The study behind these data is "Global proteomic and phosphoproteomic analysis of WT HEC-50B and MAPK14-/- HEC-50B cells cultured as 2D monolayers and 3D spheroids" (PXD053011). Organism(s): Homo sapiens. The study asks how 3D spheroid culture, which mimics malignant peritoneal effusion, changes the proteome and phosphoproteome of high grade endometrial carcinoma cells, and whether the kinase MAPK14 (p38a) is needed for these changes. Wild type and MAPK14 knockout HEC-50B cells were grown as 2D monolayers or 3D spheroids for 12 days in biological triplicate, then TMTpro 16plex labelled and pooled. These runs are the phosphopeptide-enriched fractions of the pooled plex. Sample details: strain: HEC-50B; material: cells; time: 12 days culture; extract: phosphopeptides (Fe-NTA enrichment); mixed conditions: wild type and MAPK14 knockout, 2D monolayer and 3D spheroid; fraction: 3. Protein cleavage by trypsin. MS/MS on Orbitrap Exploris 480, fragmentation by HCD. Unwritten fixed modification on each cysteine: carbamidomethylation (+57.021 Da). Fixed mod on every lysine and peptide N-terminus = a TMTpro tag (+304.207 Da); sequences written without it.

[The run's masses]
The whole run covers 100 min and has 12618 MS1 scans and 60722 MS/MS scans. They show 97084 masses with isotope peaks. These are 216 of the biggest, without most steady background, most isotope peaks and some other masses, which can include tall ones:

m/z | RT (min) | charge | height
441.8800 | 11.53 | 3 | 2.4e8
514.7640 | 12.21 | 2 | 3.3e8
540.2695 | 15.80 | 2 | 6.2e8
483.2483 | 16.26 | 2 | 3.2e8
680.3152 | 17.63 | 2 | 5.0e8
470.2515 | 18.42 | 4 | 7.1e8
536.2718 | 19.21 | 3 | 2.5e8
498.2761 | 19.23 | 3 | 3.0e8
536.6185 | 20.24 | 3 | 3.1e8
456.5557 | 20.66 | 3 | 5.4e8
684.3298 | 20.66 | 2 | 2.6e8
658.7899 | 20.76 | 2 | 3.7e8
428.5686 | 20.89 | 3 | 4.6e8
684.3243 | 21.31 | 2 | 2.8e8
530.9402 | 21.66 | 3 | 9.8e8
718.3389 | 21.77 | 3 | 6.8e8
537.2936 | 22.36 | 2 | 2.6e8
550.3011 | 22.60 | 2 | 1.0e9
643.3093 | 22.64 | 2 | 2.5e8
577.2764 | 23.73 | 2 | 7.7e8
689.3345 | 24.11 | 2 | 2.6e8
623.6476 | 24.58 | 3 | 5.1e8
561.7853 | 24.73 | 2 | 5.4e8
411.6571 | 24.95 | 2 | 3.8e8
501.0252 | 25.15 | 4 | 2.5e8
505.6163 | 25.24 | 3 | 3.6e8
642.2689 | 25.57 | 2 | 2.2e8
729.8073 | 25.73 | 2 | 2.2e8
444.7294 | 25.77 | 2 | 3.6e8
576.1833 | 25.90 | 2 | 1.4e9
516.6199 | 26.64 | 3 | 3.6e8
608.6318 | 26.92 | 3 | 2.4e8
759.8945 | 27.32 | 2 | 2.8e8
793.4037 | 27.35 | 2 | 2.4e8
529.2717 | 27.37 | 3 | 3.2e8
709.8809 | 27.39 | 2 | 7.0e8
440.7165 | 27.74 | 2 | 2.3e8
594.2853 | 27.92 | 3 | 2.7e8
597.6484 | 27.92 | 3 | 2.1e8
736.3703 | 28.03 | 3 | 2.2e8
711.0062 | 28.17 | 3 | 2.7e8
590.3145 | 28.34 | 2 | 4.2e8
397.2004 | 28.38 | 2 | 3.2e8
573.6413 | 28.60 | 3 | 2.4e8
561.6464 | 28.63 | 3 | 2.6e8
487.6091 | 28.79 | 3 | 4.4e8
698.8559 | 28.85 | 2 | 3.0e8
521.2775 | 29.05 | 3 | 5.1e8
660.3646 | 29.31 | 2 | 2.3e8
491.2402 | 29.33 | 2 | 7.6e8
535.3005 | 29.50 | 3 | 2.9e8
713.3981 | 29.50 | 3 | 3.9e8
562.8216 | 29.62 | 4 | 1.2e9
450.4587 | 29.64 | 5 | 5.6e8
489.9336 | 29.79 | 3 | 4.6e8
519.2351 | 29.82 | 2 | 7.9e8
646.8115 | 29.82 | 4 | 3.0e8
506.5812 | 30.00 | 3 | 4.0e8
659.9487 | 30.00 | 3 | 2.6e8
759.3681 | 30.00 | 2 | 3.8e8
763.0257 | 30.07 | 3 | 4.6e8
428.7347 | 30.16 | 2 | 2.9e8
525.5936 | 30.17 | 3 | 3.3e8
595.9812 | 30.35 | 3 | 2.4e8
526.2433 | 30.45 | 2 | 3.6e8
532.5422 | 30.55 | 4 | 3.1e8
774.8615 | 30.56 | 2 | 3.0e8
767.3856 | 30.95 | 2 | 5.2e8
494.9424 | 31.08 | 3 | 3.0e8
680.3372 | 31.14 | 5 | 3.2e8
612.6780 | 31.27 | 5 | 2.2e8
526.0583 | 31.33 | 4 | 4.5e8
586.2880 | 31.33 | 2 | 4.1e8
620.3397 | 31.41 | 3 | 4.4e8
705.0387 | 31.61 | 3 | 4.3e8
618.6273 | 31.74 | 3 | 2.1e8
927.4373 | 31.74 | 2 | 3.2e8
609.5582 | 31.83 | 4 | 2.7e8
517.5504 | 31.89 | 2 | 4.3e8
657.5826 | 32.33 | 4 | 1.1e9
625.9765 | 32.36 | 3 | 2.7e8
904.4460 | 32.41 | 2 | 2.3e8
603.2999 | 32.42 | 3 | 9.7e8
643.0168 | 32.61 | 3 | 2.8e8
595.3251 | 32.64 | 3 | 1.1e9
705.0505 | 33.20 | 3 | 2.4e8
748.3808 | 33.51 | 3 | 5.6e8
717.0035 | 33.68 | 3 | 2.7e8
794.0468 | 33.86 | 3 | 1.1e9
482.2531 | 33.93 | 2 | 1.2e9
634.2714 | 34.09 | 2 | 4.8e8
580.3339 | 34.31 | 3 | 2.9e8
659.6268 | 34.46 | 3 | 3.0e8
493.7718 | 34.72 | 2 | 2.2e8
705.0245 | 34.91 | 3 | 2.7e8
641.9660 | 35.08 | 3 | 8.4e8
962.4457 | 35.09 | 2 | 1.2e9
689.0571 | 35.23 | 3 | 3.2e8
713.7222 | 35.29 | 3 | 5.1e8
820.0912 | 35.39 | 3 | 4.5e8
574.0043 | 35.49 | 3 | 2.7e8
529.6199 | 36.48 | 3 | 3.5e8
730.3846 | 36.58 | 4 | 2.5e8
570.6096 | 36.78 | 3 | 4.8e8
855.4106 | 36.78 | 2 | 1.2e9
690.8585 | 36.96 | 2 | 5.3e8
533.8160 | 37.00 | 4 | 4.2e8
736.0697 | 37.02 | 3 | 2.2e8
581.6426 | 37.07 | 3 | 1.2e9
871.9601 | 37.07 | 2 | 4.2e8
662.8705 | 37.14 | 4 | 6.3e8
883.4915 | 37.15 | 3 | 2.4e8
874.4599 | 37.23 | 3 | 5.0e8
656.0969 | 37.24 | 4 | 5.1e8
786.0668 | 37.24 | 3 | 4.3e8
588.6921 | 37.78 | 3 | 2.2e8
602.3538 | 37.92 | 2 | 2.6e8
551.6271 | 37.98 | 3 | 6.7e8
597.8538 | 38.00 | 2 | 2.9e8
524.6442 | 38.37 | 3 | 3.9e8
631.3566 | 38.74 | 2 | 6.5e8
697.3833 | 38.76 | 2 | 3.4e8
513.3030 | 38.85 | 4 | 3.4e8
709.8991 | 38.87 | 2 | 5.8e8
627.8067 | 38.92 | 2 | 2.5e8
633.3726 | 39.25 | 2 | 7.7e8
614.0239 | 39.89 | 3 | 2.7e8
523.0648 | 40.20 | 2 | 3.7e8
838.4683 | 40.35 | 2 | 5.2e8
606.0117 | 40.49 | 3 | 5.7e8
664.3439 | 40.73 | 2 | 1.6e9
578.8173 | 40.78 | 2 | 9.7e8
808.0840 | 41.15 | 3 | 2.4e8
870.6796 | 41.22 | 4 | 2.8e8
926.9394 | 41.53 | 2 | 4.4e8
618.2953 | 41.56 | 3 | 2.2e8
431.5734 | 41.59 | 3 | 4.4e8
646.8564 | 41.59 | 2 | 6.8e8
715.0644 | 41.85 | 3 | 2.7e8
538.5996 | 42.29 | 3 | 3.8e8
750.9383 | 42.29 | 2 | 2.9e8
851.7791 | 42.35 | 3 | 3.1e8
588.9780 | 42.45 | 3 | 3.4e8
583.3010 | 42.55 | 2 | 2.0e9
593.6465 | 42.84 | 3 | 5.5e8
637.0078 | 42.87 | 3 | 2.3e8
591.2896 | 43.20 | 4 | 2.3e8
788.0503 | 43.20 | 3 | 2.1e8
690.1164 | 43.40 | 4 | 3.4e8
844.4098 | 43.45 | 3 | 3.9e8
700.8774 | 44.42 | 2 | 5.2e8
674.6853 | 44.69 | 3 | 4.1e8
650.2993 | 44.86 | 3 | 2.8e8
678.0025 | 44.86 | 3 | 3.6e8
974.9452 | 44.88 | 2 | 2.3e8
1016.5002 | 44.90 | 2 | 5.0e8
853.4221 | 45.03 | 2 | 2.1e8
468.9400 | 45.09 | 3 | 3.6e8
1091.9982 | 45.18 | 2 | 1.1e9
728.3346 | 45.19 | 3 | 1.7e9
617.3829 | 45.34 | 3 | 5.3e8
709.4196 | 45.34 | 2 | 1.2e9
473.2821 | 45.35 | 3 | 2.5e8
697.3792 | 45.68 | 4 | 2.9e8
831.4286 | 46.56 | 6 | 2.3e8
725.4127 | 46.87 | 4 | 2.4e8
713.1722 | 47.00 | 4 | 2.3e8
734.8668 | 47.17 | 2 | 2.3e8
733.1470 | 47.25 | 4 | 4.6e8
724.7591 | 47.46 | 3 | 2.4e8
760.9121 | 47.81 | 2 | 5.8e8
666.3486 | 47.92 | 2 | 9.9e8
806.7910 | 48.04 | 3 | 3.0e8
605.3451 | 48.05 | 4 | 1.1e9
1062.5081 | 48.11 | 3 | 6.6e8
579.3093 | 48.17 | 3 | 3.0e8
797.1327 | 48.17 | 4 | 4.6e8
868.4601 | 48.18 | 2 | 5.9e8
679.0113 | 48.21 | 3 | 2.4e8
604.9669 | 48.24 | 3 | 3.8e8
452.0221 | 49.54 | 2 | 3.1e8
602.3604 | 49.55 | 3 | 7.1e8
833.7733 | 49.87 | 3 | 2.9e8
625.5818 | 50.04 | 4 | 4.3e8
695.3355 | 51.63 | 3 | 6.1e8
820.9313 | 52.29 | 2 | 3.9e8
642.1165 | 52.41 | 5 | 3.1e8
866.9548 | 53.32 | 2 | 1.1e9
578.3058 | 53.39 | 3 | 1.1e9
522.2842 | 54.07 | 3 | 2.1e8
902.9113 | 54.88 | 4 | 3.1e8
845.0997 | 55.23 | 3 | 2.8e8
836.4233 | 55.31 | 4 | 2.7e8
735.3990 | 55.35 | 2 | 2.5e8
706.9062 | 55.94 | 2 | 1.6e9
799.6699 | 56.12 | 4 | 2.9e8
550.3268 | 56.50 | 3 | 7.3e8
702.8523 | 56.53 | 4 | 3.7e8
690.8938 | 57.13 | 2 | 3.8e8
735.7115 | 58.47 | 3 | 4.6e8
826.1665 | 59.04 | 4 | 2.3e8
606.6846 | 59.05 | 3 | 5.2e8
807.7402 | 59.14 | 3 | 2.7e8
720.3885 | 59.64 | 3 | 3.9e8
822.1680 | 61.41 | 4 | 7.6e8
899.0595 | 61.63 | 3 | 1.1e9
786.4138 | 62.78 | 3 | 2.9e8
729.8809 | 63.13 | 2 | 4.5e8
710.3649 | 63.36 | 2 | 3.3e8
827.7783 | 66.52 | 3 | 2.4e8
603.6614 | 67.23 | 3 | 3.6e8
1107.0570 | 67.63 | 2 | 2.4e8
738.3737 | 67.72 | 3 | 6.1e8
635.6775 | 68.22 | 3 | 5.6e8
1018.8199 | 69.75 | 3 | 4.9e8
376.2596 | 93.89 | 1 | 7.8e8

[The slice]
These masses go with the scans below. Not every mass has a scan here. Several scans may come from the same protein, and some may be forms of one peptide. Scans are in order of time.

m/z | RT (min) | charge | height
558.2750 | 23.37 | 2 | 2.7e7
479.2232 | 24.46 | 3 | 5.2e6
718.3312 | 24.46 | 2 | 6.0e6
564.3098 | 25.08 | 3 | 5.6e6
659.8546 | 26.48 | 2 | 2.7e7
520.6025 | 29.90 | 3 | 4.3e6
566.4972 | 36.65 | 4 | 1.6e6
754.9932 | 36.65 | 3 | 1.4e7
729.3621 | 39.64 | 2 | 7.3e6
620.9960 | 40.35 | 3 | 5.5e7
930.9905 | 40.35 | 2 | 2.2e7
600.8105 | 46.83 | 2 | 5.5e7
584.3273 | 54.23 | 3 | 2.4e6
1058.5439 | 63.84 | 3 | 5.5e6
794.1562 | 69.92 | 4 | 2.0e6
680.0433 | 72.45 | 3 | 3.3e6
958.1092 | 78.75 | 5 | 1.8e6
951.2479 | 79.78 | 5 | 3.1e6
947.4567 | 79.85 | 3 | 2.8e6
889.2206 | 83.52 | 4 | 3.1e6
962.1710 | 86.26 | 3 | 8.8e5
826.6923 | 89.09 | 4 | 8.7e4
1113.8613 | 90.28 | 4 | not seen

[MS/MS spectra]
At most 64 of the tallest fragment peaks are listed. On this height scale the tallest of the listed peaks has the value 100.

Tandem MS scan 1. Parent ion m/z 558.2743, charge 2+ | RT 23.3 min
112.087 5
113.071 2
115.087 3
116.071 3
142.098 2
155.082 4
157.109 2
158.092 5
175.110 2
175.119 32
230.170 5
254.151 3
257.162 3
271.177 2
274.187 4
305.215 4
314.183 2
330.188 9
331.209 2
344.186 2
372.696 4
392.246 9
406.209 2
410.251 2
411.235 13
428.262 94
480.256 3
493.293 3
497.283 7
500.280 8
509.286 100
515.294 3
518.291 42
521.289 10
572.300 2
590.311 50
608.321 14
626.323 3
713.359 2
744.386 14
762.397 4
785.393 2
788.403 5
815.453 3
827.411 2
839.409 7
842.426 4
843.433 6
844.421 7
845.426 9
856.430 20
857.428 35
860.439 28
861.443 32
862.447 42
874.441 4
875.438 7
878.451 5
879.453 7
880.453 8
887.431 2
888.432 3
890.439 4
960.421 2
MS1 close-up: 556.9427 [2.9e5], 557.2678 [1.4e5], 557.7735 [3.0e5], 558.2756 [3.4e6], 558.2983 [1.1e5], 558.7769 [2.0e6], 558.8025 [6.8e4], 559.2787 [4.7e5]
Identified fragments: 175.119 y1 +R, 274.187 y2 +V, 331.209 y3 +G, 428.262 y4 +P, 392.246 b1 +S, 521.289 b2 +E, 157.109 y1-H2O, 158.092 y1-NH3, 257.162 y2-NH3, 314.183 y3-NH3, 410.251 y4-H2O, 411.235 y4-NH3, 497.283 y5-H3PO4, 626.323 y6-H3PO4, 590.311 b3-H3PO4, 744.386 b5-H3PO4, 493.293 a2, 509.286 parent-H3PO4^2, 155.082 PG internal, 254.151 PGV internal, 112.087 Imm-R-NH3, 305.215 cleaved tag
Rank 1: SES(ph)PGVR (0.99)
From: Mitogen-activated protein kinase kinase kinase 1 (MAP3K1, Q13233)

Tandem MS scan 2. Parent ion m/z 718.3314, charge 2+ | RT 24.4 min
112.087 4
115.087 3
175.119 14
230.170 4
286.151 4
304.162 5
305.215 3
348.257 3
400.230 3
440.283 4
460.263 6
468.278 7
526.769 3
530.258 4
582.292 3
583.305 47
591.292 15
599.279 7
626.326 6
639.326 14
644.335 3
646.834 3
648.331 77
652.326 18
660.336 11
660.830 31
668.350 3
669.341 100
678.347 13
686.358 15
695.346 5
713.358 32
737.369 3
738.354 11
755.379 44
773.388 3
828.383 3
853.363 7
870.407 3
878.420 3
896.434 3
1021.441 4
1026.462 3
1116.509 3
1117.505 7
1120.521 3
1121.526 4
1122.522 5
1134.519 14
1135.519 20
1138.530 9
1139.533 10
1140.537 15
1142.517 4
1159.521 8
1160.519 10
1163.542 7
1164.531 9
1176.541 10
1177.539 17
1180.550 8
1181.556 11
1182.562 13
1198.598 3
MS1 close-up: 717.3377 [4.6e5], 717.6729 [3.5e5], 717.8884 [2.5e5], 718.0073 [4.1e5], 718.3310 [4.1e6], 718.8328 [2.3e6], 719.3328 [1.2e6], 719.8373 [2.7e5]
Identified fragments: 175.119 y1 +R, 304.162 y2 +E, 460.263 y3 +R, 686.358 y5 +PE, 853.363 y6 +S(ph), 468.278 b1 +Y, 583.305 b2 +D, 286.151 y2-H2O, 668.350 y5-H2O, 755.379 y6-H3PO4, 870.407 y7-H3PO4, 652.326 b3-H3PO4, 878.420 b5-H3PO4, 582.292 b7-H3PO4^2, 440.283 a1, 669.341 parent-H3PO4^2, 112.087 Imm-R-NH3, 305.215 cleaved tag
Rank 1: YDS(ph)PERER (0.99)
From: RNA-binding protein 5 (RBM5, P52756)

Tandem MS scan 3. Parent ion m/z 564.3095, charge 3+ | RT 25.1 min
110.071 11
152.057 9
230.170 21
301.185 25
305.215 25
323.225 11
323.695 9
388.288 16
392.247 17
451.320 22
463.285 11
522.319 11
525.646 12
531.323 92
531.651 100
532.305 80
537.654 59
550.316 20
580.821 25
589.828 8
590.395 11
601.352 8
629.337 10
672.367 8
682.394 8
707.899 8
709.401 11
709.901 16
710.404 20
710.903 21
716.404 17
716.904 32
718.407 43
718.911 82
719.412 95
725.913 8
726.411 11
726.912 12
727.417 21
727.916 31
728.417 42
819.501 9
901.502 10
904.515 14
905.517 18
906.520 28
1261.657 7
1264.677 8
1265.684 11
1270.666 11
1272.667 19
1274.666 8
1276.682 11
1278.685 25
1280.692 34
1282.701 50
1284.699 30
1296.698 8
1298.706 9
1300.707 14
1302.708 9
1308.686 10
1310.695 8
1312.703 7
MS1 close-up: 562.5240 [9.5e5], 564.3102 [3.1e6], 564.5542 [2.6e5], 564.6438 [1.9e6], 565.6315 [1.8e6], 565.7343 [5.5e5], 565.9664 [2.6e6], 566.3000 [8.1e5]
Identified fragments: 451.320 y1 +K, 531.323 y6^2, 392.247 b1 +S, 463.285 b2 +A, 590.395 y2-NH3, 819.501 y4-NH3, 522.319 y6-H2O^2, 601.352 y8-H3PO4^2, 532.305 b3-H3PO4, 531.651 parent-H3PO4^3, 305.215 cleaved tag
Rank 1: SAS(ph)PQTQRK (0.95)
From: Mitogen-activated protein kinase kinase kinase 1 (MAP3K1, Q13233)

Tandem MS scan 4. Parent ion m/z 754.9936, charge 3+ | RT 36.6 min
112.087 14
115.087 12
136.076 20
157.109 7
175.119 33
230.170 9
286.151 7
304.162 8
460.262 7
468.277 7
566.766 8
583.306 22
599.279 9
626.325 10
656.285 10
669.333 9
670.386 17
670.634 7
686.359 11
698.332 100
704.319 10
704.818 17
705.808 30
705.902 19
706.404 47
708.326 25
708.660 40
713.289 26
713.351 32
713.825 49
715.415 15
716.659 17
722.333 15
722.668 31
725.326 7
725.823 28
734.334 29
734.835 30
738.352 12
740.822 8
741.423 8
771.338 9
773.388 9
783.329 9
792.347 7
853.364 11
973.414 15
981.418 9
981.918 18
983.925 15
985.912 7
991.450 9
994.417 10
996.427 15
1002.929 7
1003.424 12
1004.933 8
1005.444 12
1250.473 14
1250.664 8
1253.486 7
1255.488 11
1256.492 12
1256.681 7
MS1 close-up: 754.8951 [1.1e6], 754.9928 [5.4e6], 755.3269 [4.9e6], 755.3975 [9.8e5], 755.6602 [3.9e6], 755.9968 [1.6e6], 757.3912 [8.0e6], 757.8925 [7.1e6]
Compared with scan 2, this peptide measures about 827.31 Da heavier. Shared peaks include that scan's b1, b2, y1, y2, y3, y5 and y6.
Identified fragments: 175.119 y1 +R, 304.162 y2 +E, 460.262 y3 +R, 686.359 y5 +PE, 853.364 y6 +S(ph), 783.329 y11^2, 468.277 b1 +Y, 583.306 b2 +D, 698.332 b3 +D, 566.766 b6^2 +YRD, 705.808 b8^2 +YD, 157.109 y1-H2O, 286.151 y2-H2O, 669.333 y5-NH3, 734.334 y11-H3PO4^2, 722.333 parent-H3PO4^3, 112.087 Imm-R-NH3, 136.076 Imm-Y, 722.668 parent-H3PO4^3 iso1, 734.835 y11-H3PO4^2 iso1
Rank 1: YDDYRDYDS(ph)PERER (0.98)
From: RNA-binding protein 5 (RBM5, P52756)

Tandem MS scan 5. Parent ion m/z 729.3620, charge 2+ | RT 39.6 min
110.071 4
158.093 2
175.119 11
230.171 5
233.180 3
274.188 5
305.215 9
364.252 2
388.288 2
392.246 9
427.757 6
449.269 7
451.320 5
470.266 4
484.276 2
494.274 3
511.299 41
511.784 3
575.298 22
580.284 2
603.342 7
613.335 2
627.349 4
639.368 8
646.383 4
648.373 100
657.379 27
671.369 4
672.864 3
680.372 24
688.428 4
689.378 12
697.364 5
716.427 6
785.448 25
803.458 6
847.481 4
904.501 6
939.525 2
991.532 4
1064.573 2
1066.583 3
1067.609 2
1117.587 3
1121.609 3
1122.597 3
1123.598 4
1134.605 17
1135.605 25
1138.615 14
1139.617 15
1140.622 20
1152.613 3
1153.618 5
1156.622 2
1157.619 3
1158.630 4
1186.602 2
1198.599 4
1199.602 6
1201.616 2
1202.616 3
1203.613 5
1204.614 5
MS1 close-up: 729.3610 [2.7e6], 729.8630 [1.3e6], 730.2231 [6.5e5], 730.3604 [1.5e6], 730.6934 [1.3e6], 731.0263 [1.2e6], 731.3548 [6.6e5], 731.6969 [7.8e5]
Identified fragments: 175.119 y1 +R, 274.188 y2 +V, 575.298 y5 +PGM(ox), 392.246 b1 +S, 449.269 b2 +G, 603.342 b4 +PG, 716.427 b5 +L, 158.093 y1-NH3, 511.299 y5-CH4SO, 785.448 b6-H3PO4, 939.525 b8-H3PO4, 364.252 a1, 688.428 a5, 680.372 parent-H3PO4^2, 697.364 parent-CH4SO^2, 305.215 cleaved tag
Rank 1: SGPGLS(ph)PGM(ox)VR (0.99)
From: Filamin-A (FLNA, P21333)

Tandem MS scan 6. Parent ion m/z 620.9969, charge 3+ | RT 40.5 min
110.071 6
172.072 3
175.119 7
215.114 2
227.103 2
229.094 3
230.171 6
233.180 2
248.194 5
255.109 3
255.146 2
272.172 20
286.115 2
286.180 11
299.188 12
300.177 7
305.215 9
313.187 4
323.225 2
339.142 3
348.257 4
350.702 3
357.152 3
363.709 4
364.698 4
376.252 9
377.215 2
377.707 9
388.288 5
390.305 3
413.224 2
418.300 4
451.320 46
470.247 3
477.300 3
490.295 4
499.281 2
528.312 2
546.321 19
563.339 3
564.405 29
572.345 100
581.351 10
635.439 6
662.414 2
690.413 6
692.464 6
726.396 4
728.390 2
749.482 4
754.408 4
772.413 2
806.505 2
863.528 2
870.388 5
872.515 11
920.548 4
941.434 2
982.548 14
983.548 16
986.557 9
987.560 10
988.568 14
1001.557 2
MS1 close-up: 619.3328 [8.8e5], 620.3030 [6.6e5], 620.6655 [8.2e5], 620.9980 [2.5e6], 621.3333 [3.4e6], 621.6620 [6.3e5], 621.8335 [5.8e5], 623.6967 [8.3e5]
Identified fragments: 451.320 y1 +K, 564.405 y2 +L, 635.439 y3 +A, 692.464 y4 +G, 749.482 y5 +G, 806.505 y6 +G, 863.528 y7 +G, 920.548 y8 +G, 376.252 b1 +A, 477.300 b2 +T, 870.388 b5 +S(ph)PE, 941.434 b6 +A, 546.321 b3-H3PO4, 772.413 b5-H3PO4, 348.257 a1, 172.072 GGG internal, 229.094 GGGG internal, 305.215 cleaved tag
Rank 1: ATS(ph)PEAGGGGGALK (0.99)
From: Mitogen-activated protein kinase kinase kinase 1 (MAP3K1, Q13233)

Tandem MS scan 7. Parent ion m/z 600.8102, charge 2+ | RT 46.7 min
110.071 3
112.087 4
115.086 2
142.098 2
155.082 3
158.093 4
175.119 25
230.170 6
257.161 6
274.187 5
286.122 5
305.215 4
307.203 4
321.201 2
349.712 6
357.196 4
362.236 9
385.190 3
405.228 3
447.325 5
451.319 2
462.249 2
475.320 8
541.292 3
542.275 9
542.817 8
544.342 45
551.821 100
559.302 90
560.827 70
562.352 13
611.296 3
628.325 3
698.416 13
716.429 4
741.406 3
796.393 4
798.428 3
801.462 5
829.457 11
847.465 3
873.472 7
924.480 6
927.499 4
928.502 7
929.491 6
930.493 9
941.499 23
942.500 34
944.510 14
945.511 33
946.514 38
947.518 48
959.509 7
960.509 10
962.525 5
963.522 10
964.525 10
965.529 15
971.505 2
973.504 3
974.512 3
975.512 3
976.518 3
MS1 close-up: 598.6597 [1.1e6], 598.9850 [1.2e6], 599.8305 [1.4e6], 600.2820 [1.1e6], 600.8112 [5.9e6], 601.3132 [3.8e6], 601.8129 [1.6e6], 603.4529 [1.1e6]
Identified fragments: 175.119 y1 +R, 274.187 y2 +V, 405.228 y3 +M, 462.249 y4 +G, 559.302 y5 +P, 362.236 b1 +G, 475.320 b2 +L, 796.393 b5 +S(ph)PG, 158.093 y1-NH3, 257.161 y2-NH3, 542.275 y5-NH3, 628.325 y6-H3PO4, 741.406 y7-H3PO4, 544.342 b3-H3PO4, 698.416 b5-H3PO4, 829.457 b6-H3PO4, 447.325 a2, 551.821 parent-H3PO4^2, 155.082 PG internal, 286.122 PGM internal, 385.190 PGMV internal, 112.087 Imm-R-NH3, 305.215 cleaved tag
Rank 1: GLS(ph)PGMVR (0.99)
From: Filamin-A (FLNA, P21333)

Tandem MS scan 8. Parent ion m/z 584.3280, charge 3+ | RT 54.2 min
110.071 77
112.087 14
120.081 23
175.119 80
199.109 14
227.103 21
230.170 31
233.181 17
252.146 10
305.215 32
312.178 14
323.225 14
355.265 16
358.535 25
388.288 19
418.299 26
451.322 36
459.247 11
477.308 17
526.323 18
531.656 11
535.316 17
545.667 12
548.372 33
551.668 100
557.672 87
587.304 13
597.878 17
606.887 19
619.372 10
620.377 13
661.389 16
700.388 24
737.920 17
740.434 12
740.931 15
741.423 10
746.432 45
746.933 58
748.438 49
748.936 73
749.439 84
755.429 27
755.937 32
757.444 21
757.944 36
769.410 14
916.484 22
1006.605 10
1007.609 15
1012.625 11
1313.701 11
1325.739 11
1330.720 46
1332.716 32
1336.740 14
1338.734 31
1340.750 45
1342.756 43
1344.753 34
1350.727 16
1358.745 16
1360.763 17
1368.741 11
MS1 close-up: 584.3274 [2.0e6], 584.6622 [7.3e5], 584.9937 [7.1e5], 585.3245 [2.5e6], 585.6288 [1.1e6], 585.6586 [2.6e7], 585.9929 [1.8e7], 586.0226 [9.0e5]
Identified fragments: 175.119 y1 +R, 312.178 y2 +H, 459.247 y3 +F, 587.304 y4 +Q, 700.388 y5 +L, 769.410 y6-H3PO4, 916.484 y7-H3PO4, 477.308 b3-H3PO4^2, 597.878 b5-H3PO4^2, 551.668 parent-H3PO4^3, 110.071 Imm-H, 112.087 Imm-R-NH3, 120.081 Imm-F, 305.215 cleaved tag
Rank 1: KFS(ph)LQFHR (0.99)
From: Mitogen-activated protein kinase kinase kinase 1 (MAP3K1, Q13233)

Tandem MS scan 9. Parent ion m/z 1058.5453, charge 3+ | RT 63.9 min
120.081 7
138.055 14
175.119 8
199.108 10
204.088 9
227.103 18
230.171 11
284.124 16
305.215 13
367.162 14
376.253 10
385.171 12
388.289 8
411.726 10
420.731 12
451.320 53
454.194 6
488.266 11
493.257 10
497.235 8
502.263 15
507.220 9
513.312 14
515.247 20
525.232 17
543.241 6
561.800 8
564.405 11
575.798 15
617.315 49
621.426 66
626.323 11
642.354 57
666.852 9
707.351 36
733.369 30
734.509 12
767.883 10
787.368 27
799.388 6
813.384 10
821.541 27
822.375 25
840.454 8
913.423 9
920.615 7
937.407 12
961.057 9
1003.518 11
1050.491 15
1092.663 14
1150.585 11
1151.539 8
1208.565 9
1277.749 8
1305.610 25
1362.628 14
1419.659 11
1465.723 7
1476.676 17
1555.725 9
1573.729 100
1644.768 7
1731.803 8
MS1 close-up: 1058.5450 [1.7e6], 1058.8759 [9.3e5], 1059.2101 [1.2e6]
Identified fragments: 451.320 y1 +K, 564.405 y2 +I, 621.426 y3 +G, 734.509 y4 +I, 821.541 y5 +S, 920.615 y6 +V, 1092.663 y8 +GD, 1277.749 y10 +GQ, 376.253 b1 +A, 513.312 b2 +H, 642.354 b3 +E, 840.454 b5 +PT, 420.731 b5^2, 1003.518 b6 +Y, 502.263 b6^2, 1150.585 b7 +F, 575.798 b7^2, 626.323 b8^2 +T, 1465.723 b10 +VD, 733.369 b10^2, 813.384 b11^2 +C, 913.423 b13^2 +AE, 1305.610 b22^2, 411.726 b5-H2O^2, 493.257 b6-H2O^2, 617.315 b8-H2O^2, 666.852 b9-H2O^2, 199.108 PT internal, 227.103 EP internal, 120.081 Imm-F, 305.215 cleaved tag
Rank 1: AHEPTYFTVDCAEAGQGDVSIGIK (0.99)
From: Filamin-A (FLNA, P21333)

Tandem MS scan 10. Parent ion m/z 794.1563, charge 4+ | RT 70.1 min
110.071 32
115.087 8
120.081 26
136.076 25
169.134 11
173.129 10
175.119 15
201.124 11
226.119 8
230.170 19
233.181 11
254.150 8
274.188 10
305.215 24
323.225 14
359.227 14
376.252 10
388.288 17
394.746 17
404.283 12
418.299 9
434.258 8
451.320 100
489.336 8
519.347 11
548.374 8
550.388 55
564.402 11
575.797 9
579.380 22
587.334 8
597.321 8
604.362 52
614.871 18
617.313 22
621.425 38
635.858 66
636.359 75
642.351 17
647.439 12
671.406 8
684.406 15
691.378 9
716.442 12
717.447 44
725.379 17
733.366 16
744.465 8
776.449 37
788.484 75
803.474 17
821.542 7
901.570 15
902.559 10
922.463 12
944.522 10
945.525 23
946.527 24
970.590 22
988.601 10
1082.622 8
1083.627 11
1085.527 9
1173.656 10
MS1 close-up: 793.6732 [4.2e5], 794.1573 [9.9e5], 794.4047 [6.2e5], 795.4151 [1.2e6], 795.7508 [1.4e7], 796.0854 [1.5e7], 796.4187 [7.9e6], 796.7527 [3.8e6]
Same neutral mass as scan 9, in a different charge state, but 6 min later. The peaks in common include scan 9's b1, b3, b7^2, b10^2, y1, y2, y3 and y5.
Identified fragments: 451.320 y1 +K, 564.402 y2 +I, 621.425 y3 +G, 821.542 y5 +SI, 376.252 b1 +A, 642.351 b3 +HE, 575.797 b7^2, 733.366 b10^2 +TVD, 617.313 b8-H2O^2, 110.071 Imm-H, 120.081 Imm-F, 136.076 Imm-Y, 305.215 cleaved tag
Rank 1: AHEPTYFTVDCAEAGQGDVSIGIK (0.90)
From: Filamin-A (FLNA, P21333)

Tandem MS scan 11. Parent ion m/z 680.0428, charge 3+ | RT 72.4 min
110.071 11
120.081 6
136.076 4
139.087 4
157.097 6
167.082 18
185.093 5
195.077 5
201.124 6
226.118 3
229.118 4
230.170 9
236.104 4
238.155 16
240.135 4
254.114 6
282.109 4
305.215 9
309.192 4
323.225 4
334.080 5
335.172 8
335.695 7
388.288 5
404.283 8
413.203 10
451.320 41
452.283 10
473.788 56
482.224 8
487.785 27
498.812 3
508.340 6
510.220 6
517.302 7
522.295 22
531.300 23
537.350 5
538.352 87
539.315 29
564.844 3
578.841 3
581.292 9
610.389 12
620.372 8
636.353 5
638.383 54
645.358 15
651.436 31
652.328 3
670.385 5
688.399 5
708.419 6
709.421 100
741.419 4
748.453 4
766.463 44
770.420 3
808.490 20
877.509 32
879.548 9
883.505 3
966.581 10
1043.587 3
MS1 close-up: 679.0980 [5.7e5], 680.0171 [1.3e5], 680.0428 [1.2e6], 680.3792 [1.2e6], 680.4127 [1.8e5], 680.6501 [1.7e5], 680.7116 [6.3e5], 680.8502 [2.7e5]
Identified fragments: 451.320 y1 +K, 538.352 y2 +S, 651.436 y3 +L, 766.463 y4 +D, 879.548 y5 +L, 966.581 y6 +S, 452.283 b1 +F, 539.315 b2 +S, 638.383 b3 +V, 709.421 b4 +A, 808.490 b5 +V, 748.453 y4-H2O, 620.372 b3-H2O, 877.509 b6-H3PO4, 610.389 a3, 157.097 PS-CO internal, 167.082 PS-H2O internal, 185.093 PS internal, 201.124 SL internal, 229.118 LD internal, 413.203 PSLD internal, 120.081 Imm-F, 305.215 cleaved tag
Rank 1: FSVAVS(ph)PSLDLSK (0.99)
From: Filamin-A (FLNA, P21333)

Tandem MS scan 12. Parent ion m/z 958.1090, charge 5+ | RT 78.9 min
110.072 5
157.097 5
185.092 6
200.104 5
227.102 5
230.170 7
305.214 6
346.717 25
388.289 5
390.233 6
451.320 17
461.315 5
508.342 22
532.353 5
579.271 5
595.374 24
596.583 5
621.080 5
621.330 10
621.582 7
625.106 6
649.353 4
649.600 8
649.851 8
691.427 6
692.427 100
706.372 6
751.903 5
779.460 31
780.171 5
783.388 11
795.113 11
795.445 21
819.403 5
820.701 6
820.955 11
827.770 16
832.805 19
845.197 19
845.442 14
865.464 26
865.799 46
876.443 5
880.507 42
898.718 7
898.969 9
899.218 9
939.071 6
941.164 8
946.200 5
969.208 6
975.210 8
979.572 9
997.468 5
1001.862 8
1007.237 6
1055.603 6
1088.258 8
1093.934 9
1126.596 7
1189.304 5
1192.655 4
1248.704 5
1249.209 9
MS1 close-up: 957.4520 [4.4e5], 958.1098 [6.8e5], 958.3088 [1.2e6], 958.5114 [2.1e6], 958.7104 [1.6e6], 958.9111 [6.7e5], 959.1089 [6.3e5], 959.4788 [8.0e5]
Identified fragments: 451.320 y1 +K, 508.342 y2 +G, 595.374 y3 +S, 692.427 y4 +P, 346.717 y4^2, 779.460 y5 +S, 390.233 y5^2, 880.507 y6 +T, 979.572 y7 +V, 461.315 b1 +R, 532.353 b2 +A, 579.271 b13^3, 827.770 b17^3, 865.464 b18^3 +I, 1248.704 b18-H3PO4^2, 157.097 VG internal, 185.092 PS internal, 200.104 AQ internal, 227.102 PE internal, 110.072 Imm-H, 305.214 cleaved tag, 865.799 b18^3 iso1, 1249.209 b18-H3PO4^2 iso1
Rank 1: RAPSVANVGS(ph)HCDLSLKIPEISIQDMTAQVTSPSGK (0.50); or RAPSVANVGSHCDLS(ph)LKIPEISIQDMTAQVTSPSGK (0.25); or RAPSVANVGSHCDLSLKIPEIS(ph)IQDMTAQVTSPSGK (0.05)
The peaks do not settle the modification site.
From: Filamin-A (FLNA, P21333), if the peptide is right

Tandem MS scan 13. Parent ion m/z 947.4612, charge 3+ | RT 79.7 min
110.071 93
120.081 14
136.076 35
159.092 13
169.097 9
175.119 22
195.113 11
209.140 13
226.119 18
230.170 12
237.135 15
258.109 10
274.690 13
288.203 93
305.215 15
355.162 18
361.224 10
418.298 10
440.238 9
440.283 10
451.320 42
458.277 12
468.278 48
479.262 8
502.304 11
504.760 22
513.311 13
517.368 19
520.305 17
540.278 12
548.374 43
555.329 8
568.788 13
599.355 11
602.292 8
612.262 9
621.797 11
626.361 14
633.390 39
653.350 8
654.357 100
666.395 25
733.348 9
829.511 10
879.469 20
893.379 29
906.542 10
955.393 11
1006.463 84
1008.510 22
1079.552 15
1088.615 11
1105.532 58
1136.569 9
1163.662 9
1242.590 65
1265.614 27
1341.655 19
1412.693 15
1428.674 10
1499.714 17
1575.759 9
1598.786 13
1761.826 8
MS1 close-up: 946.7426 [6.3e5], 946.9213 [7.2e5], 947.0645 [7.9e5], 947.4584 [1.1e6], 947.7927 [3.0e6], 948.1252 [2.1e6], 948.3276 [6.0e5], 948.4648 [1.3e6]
Identified fragments: 175.119 y1 +R, 288.203 y2 +I, 733.348 y6, 893.379 y7 +C, 1006.463 y8 +L, 1105.532 y9 +V, 1242.590 y10 +H, 621.797 y10^2, 1341.655 y11 +V, 1412.693 y12 +A, 1575.759 y13 +Y, 1761.826 y15 +GE, 468.278 b1 +Y, 654.357 b2 +W, 879.469 b4 +PQ, 1008.510 b5 +E, 1079.552 b6 +A, 1136.569 b7 +G, 1265.614 b8 +E, 1428.674 b9 +Y, 1499.714 b10 +A, 1598.786 b11 +V, 440.283 a1, 626.361 a2, 209.140 VH-CO internal, 226.119 PQ internal, 237.135 VH internal, 258.109 QE internal, 355.162 PQE internal, 612.262 PQEAGE internal, 110.071 Imm-H, 136.076 Imm-Y, 159.092 Imm-W, 305.215 cleaved tag
Rank 1: YWPQEAGEYAVHVLCNSEDIR (0.99)
From: Filamin-A (FLNA, P21333)

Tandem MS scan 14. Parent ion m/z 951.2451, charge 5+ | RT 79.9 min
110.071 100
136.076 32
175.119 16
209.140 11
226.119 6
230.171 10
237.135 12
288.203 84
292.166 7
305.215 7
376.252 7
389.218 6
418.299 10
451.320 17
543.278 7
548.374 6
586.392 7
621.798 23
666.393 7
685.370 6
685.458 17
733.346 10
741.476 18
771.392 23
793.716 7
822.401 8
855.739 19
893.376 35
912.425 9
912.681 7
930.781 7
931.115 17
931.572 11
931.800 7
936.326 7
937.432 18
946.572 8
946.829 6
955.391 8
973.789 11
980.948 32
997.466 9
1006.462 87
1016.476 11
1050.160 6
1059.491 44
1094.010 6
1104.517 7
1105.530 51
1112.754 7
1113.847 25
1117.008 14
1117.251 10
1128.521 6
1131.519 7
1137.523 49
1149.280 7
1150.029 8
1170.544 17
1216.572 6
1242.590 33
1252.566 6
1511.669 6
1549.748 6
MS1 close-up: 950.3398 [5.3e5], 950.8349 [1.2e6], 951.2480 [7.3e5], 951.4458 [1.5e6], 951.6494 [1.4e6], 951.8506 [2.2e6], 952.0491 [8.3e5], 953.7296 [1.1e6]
Identified fragments: 175.119 y1 +R, 288.203 y2 +I, 733.346 y6, 893.376 y7 +C, 1006.462 y8 +L, 1105.530 y9 +V, 1242.590 y10 +H, 621.798 y10^2, 1094.010 y19^2, 931.115 y23^3, 418.299 b1 +I, 822.401 b4 +ECD, 937.432 b5 +D, 685.370 b6^2 +K, 771.392 b8^2 +GD, 980.948 b12^2, 793.716 b15^3 +VRY, 855.739 b16^3 +W, 930.781 b18^3 +PQ, 973.789 b19^3 +E, 997.466 b20^3 +A, 1016.476 b21^3 +G, 1059.491 b22^3 +E, 1113.847 b23^3 +Y, 1137.523 b24^3 +A, 1170.544 b25^3 +V, 209.140 VH-CO internal, 226.119 PQ internal, 237.135 VH internal, 110.071 Imm-H, 136.076 Imm-Y, 305.215 cleaved tag
Rank 1: IECDDKGDGSCDVRYWPQEAGEYAVHVLCNSEDIR isolated at M+1 (0.90); or IECDDKGDGSCDVRYWPQ(deam)EAGEYAVHVLCNSEDIR (0.05)
A deamidated peptide is hard to tell from a heavier isotope of the unmodified one.
From: Filamin-A (FLNA, P21333)

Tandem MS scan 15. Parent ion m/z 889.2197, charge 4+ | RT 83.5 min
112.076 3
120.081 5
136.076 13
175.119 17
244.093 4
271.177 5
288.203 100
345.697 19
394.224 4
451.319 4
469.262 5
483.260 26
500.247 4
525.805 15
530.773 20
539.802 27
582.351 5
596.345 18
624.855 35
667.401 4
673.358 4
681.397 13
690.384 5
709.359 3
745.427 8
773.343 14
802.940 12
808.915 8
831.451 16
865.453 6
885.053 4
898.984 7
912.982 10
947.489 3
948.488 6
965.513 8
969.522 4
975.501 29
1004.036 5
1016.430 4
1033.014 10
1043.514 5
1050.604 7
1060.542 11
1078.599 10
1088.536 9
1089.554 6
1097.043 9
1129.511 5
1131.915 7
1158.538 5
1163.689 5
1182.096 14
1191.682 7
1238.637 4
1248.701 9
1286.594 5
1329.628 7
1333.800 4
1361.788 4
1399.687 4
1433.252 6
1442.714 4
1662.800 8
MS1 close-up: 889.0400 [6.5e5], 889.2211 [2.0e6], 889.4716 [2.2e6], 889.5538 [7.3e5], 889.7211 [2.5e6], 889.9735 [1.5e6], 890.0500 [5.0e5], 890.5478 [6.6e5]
Identified fragments: 175.119 y1 +R, 288.203 y2 +L, 394.224 y6^2, 1060.542 y9 +SGE, 530.773 y9^2, 808.915 y14^2, 865.453 y15^2 +L, 975.501 y17^2 +GY, 1033.014 y18^2 +D, 1097.043 y19^2 +Q, 1182.096 y21^2 +GI, 1238.637 y22^2 +I, 690.384 b3 +RND, 345.697 b3^2, 965.513 b5 +FQ, 483.260 b5^2, 1078.599 b6 +L, 539.802 b6^2, 1191.682 b7 +I, 596.345 b7^2, 1248.701 b8 +G, 624.855 b8^2, 1361.788 b9 +I, 681.397 b9^2, 745.427 b10^2 +Q, 802.940 b11^2 +D, 831.451 b12^2 +G, 912.982 b13^2 +Y, 969.522 b14^2 +L, 1089.554 b26^3, 271.177 y2-NH3, 1043.514 y9-NH3, 1158.538 y10-NH3, 1286.594 y11-NH3, 1399.687 y12-NH3, 1088.536 y19-NH3^2, 673.358 b3-NH3, 948.488 b5-NH3, 1004.036 b15-H2O^2, 1050.604 a6, 1163.689 a7, 1333.800 a9, 244.093 QD internal, 500.247 VRED internal, 120.081 Imm-F, 136.076 Imm-Y
Rank 1: RNDFQLIGIQDGYLSLLQDSGEVREDLR (0.99)
From: Eukaryotic translation initiation factor 5A-1 (EIF5A, P63241)

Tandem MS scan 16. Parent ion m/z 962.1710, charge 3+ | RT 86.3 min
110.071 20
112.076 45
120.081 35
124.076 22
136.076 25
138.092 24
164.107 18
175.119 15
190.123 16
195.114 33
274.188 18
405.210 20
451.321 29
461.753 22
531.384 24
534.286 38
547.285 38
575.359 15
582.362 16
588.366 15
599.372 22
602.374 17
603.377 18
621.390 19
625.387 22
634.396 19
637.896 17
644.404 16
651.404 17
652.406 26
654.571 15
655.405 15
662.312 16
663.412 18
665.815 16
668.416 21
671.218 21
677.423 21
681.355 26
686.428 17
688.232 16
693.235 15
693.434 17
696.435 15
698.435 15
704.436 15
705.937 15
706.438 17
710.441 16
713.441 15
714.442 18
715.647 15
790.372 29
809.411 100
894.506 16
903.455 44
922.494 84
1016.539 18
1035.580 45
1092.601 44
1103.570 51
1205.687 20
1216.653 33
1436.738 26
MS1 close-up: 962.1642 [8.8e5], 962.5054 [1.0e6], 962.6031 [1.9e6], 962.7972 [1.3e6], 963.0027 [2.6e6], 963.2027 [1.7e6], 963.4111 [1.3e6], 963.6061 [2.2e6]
Identified fragments: 175.119 y1 +R, 274.188 y2 +V, 547.285 y5 +SGE, 662.312 y6 +D, 790.372 y7 +Q, 903.455 y8 +L, 1016.539 y9 +L, 1103.570 y10 +S, 1216.653 y11 +L, 1436.738 y13 +GY, 534.286 b2 +ND, 681.355 b3 +F, 809.411 b4 +Q, 922.494 b5 +L, 1035.580 b6 +I, 1092.601 b7 +G, 1205.687 b8 +I, 894.506 a5, 120.081 Imm-F, 136.076 Imm-Y
Rank 1: NDFQLIGIQDGYLSLLQDSGEVR (0.99)
From: Eukaryotic translation initiation factor 5A-1 (EIF5A, P63241)

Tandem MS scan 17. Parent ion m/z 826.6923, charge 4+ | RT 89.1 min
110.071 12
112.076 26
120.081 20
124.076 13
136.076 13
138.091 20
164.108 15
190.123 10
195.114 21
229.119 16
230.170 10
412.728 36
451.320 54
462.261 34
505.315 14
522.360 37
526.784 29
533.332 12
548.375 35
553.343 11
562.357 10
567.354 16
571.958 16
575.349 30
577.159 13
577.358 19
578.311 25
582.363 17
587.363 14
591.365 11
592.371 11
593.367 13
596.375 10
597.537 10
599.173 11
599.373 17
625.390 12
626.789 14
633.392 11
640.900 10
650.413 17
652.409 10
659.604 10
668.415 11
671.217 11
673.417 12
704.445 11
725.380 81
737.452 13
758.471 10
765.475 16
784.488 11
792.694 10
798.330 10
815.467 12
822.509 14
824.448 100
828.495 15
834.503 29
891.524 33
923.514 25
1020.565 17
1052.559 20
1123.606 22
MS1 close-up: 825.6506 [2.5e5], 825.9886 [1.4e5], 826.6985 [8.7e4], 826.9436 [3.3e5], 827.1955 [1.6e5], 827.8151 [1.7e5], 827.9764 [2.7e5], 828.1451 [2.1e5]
Identified fragments: 451.320 y1 +K, 522.360 y2 +A, 650.413 y3 +Q, 737.452 y4 +S, 834.503 y5 +P, 891.524 y6 +G, 1020.565 y7 +E, 578.311 b3 +SAD, 725.380 b4 +F, 824.448 b5 +V, 923.514 b6 +V, 1052.559 b7 +E, 1123.606 b8 +A, 633.392 y3-NH3, 229.119 VE internal, 120.081 Imm-F
Rank 1: SADFVVEAIGDDVGTLGFSVEGPSQAK (0.90)
From: Filamin-A (FLNA, P21333)

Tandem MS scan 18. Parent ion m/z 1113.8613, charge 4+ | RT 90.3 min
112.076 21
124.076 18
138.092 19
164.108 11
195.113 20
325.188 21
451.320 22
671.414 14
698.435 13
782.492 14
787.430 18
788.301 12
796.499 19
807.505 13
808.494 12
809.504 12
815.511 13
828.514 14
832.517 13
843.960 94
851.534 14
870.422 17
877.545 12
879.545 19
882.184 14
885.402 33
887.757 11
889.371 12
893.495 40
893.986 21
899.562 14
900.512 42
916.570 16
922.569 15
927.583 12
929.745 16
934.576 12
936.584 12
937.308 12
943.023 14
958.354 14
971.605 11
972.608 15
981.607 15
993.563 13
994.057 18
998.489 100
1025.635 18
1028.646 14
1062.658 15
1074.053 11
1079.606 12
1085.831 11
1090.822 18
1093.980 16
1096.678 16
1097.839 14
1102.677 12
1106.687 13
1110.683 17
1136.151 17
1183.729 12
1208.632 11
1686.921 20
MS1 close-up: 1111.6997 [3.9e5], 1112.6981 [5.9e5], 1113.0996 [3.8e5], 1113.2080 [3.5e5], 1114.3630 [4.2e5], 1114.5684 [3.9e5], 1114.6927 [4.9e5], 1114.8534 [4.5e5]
Identified fragments: 451.320 y1 +K, 934.576 y5, 1686.921 y12, 843.960 y12^2, 893.495 y13^2 +V, 943.023 y14^2 +V, 993.563 y15^2 +T, 1079.606 y17^2 +TA, 1136.151 y18^2 +L, 900.512 y22^3, 885.402 b6, 998.489 b7 +I, 1208.632 b9 +PI, 787.430 b6-H3PO4, 325.188 PIN internal, 994.057 y15^2 iso1
Rank 1: VGS(ph)AADIPINISETDLSLLTATVVPPSGREEPCLLK isolated at M+1 (0.85); or VGS(ph)AADIPIN(deam)ISETDLSLLTATVVPPSGREEPCLLK (0.05)
A deamidated peptide is hard to tell from a heavier isotope of the unmodified one.
From: Filamin-A (FLNA, P21333)

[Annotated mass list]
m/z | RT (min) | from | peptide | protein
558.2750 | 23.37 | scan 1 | SES(ph)PGVR | MAP3K1
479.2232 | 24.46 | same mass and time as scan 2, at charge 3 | YDS(ph)PERER | RBM5
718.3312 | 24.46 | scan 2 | YDS(ph)PERER | RBM5
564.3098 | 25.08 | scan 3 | SAS(ph)PQTQRK | MAP3K1
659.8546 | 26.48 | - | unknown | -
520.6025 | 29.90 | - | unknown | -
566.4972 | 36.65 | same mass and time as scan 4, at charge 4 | YDDYRDYDS(ph)PERER | RBM5
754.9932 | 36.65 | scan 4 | YDDYRDYDS(ph)PERER | RBM5
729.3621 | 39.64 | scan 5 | SGPGLS(ph)PGM(ox)VR | FLNA
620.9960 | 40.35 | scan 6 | ATS(ph)PEAGGGGGALK | MAP3K1
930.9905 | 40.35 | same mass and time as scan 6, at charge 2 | ATS(ph)PEAGGGGGALK | MAP3K1
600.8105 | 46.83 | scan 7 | GLS(ph)PGMVR | FLNA
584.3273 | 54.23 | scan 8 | KFS(ph)LQFHR | MAP3K1
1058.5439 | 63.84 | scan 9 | AHEPTYFTVDCAEAGQGDVSIGIK | FLNA
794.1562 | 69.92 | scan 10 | AHEPTYFTVDCAEAGQGDVSIGIK | FLNA
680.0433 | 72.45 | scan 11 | FSVAVS(ph)PSLDLSK | FLNA
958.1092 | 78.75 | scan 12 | RAPSVANVGS(ph)HCDLSLKIPEISIQDMTAQVTSPSGK (uncertain) | FLNA, if the peptide is right
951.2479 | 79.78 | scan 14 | IECDDKGDGSCDVRYWPQEAGEYAVHVLCNSEDIR isolated at M+1 | FLNA
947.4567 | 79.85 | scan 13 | YWPQEAGEYAVHVLCNSEDIR | FLNA
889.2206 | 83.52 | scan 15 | RNDFQLIGIQDGYLSLLQDSGEVREDLR | EIF5A
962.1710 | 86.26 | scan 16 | NDFQLIGIQDGYLSLLQDSGEVR | EIF5A
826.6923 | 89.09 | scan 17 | SADFVVEAIGDDVGTLGFSVEGPSQAK | FLNA
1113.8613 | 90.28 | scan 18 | VGS(ph)AADIPINISETDLSLLTATVVPPSGREEPCLLK isolated at M+1 | FLNA

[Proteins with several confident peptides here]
- Scans 1, 3, 6 and 8: 4 peptides of Mitogen-activated protein kinase kinase kinase 1 (MAP3K1, Q13233). These scans cover residues 19-32, 264-270 and 1016-1031 of its 1512 residues.
- Scans 2 and 4: 2 peptides of RNA-binding protein 5 (RBM5, P52756). These scans cover residues 51-64 of its 815 residues.
- Scans 5, 7, 9, 10, 11, 13, 14, 17 and 18: 8 peptides of Filamin-A (FLNA, P21333). These scans cover residues 594-655, 786-809, 961-973, 1454-1464 and 1965-2000 of its 2647 residues. Scan 12 may belong here too.
- Scans 15 and 16: 2 peptides of Eukaryotic translation initiation factor 5A-1 (EIF5A, P63241). These scans cover residues 86-113 of its 154 residues.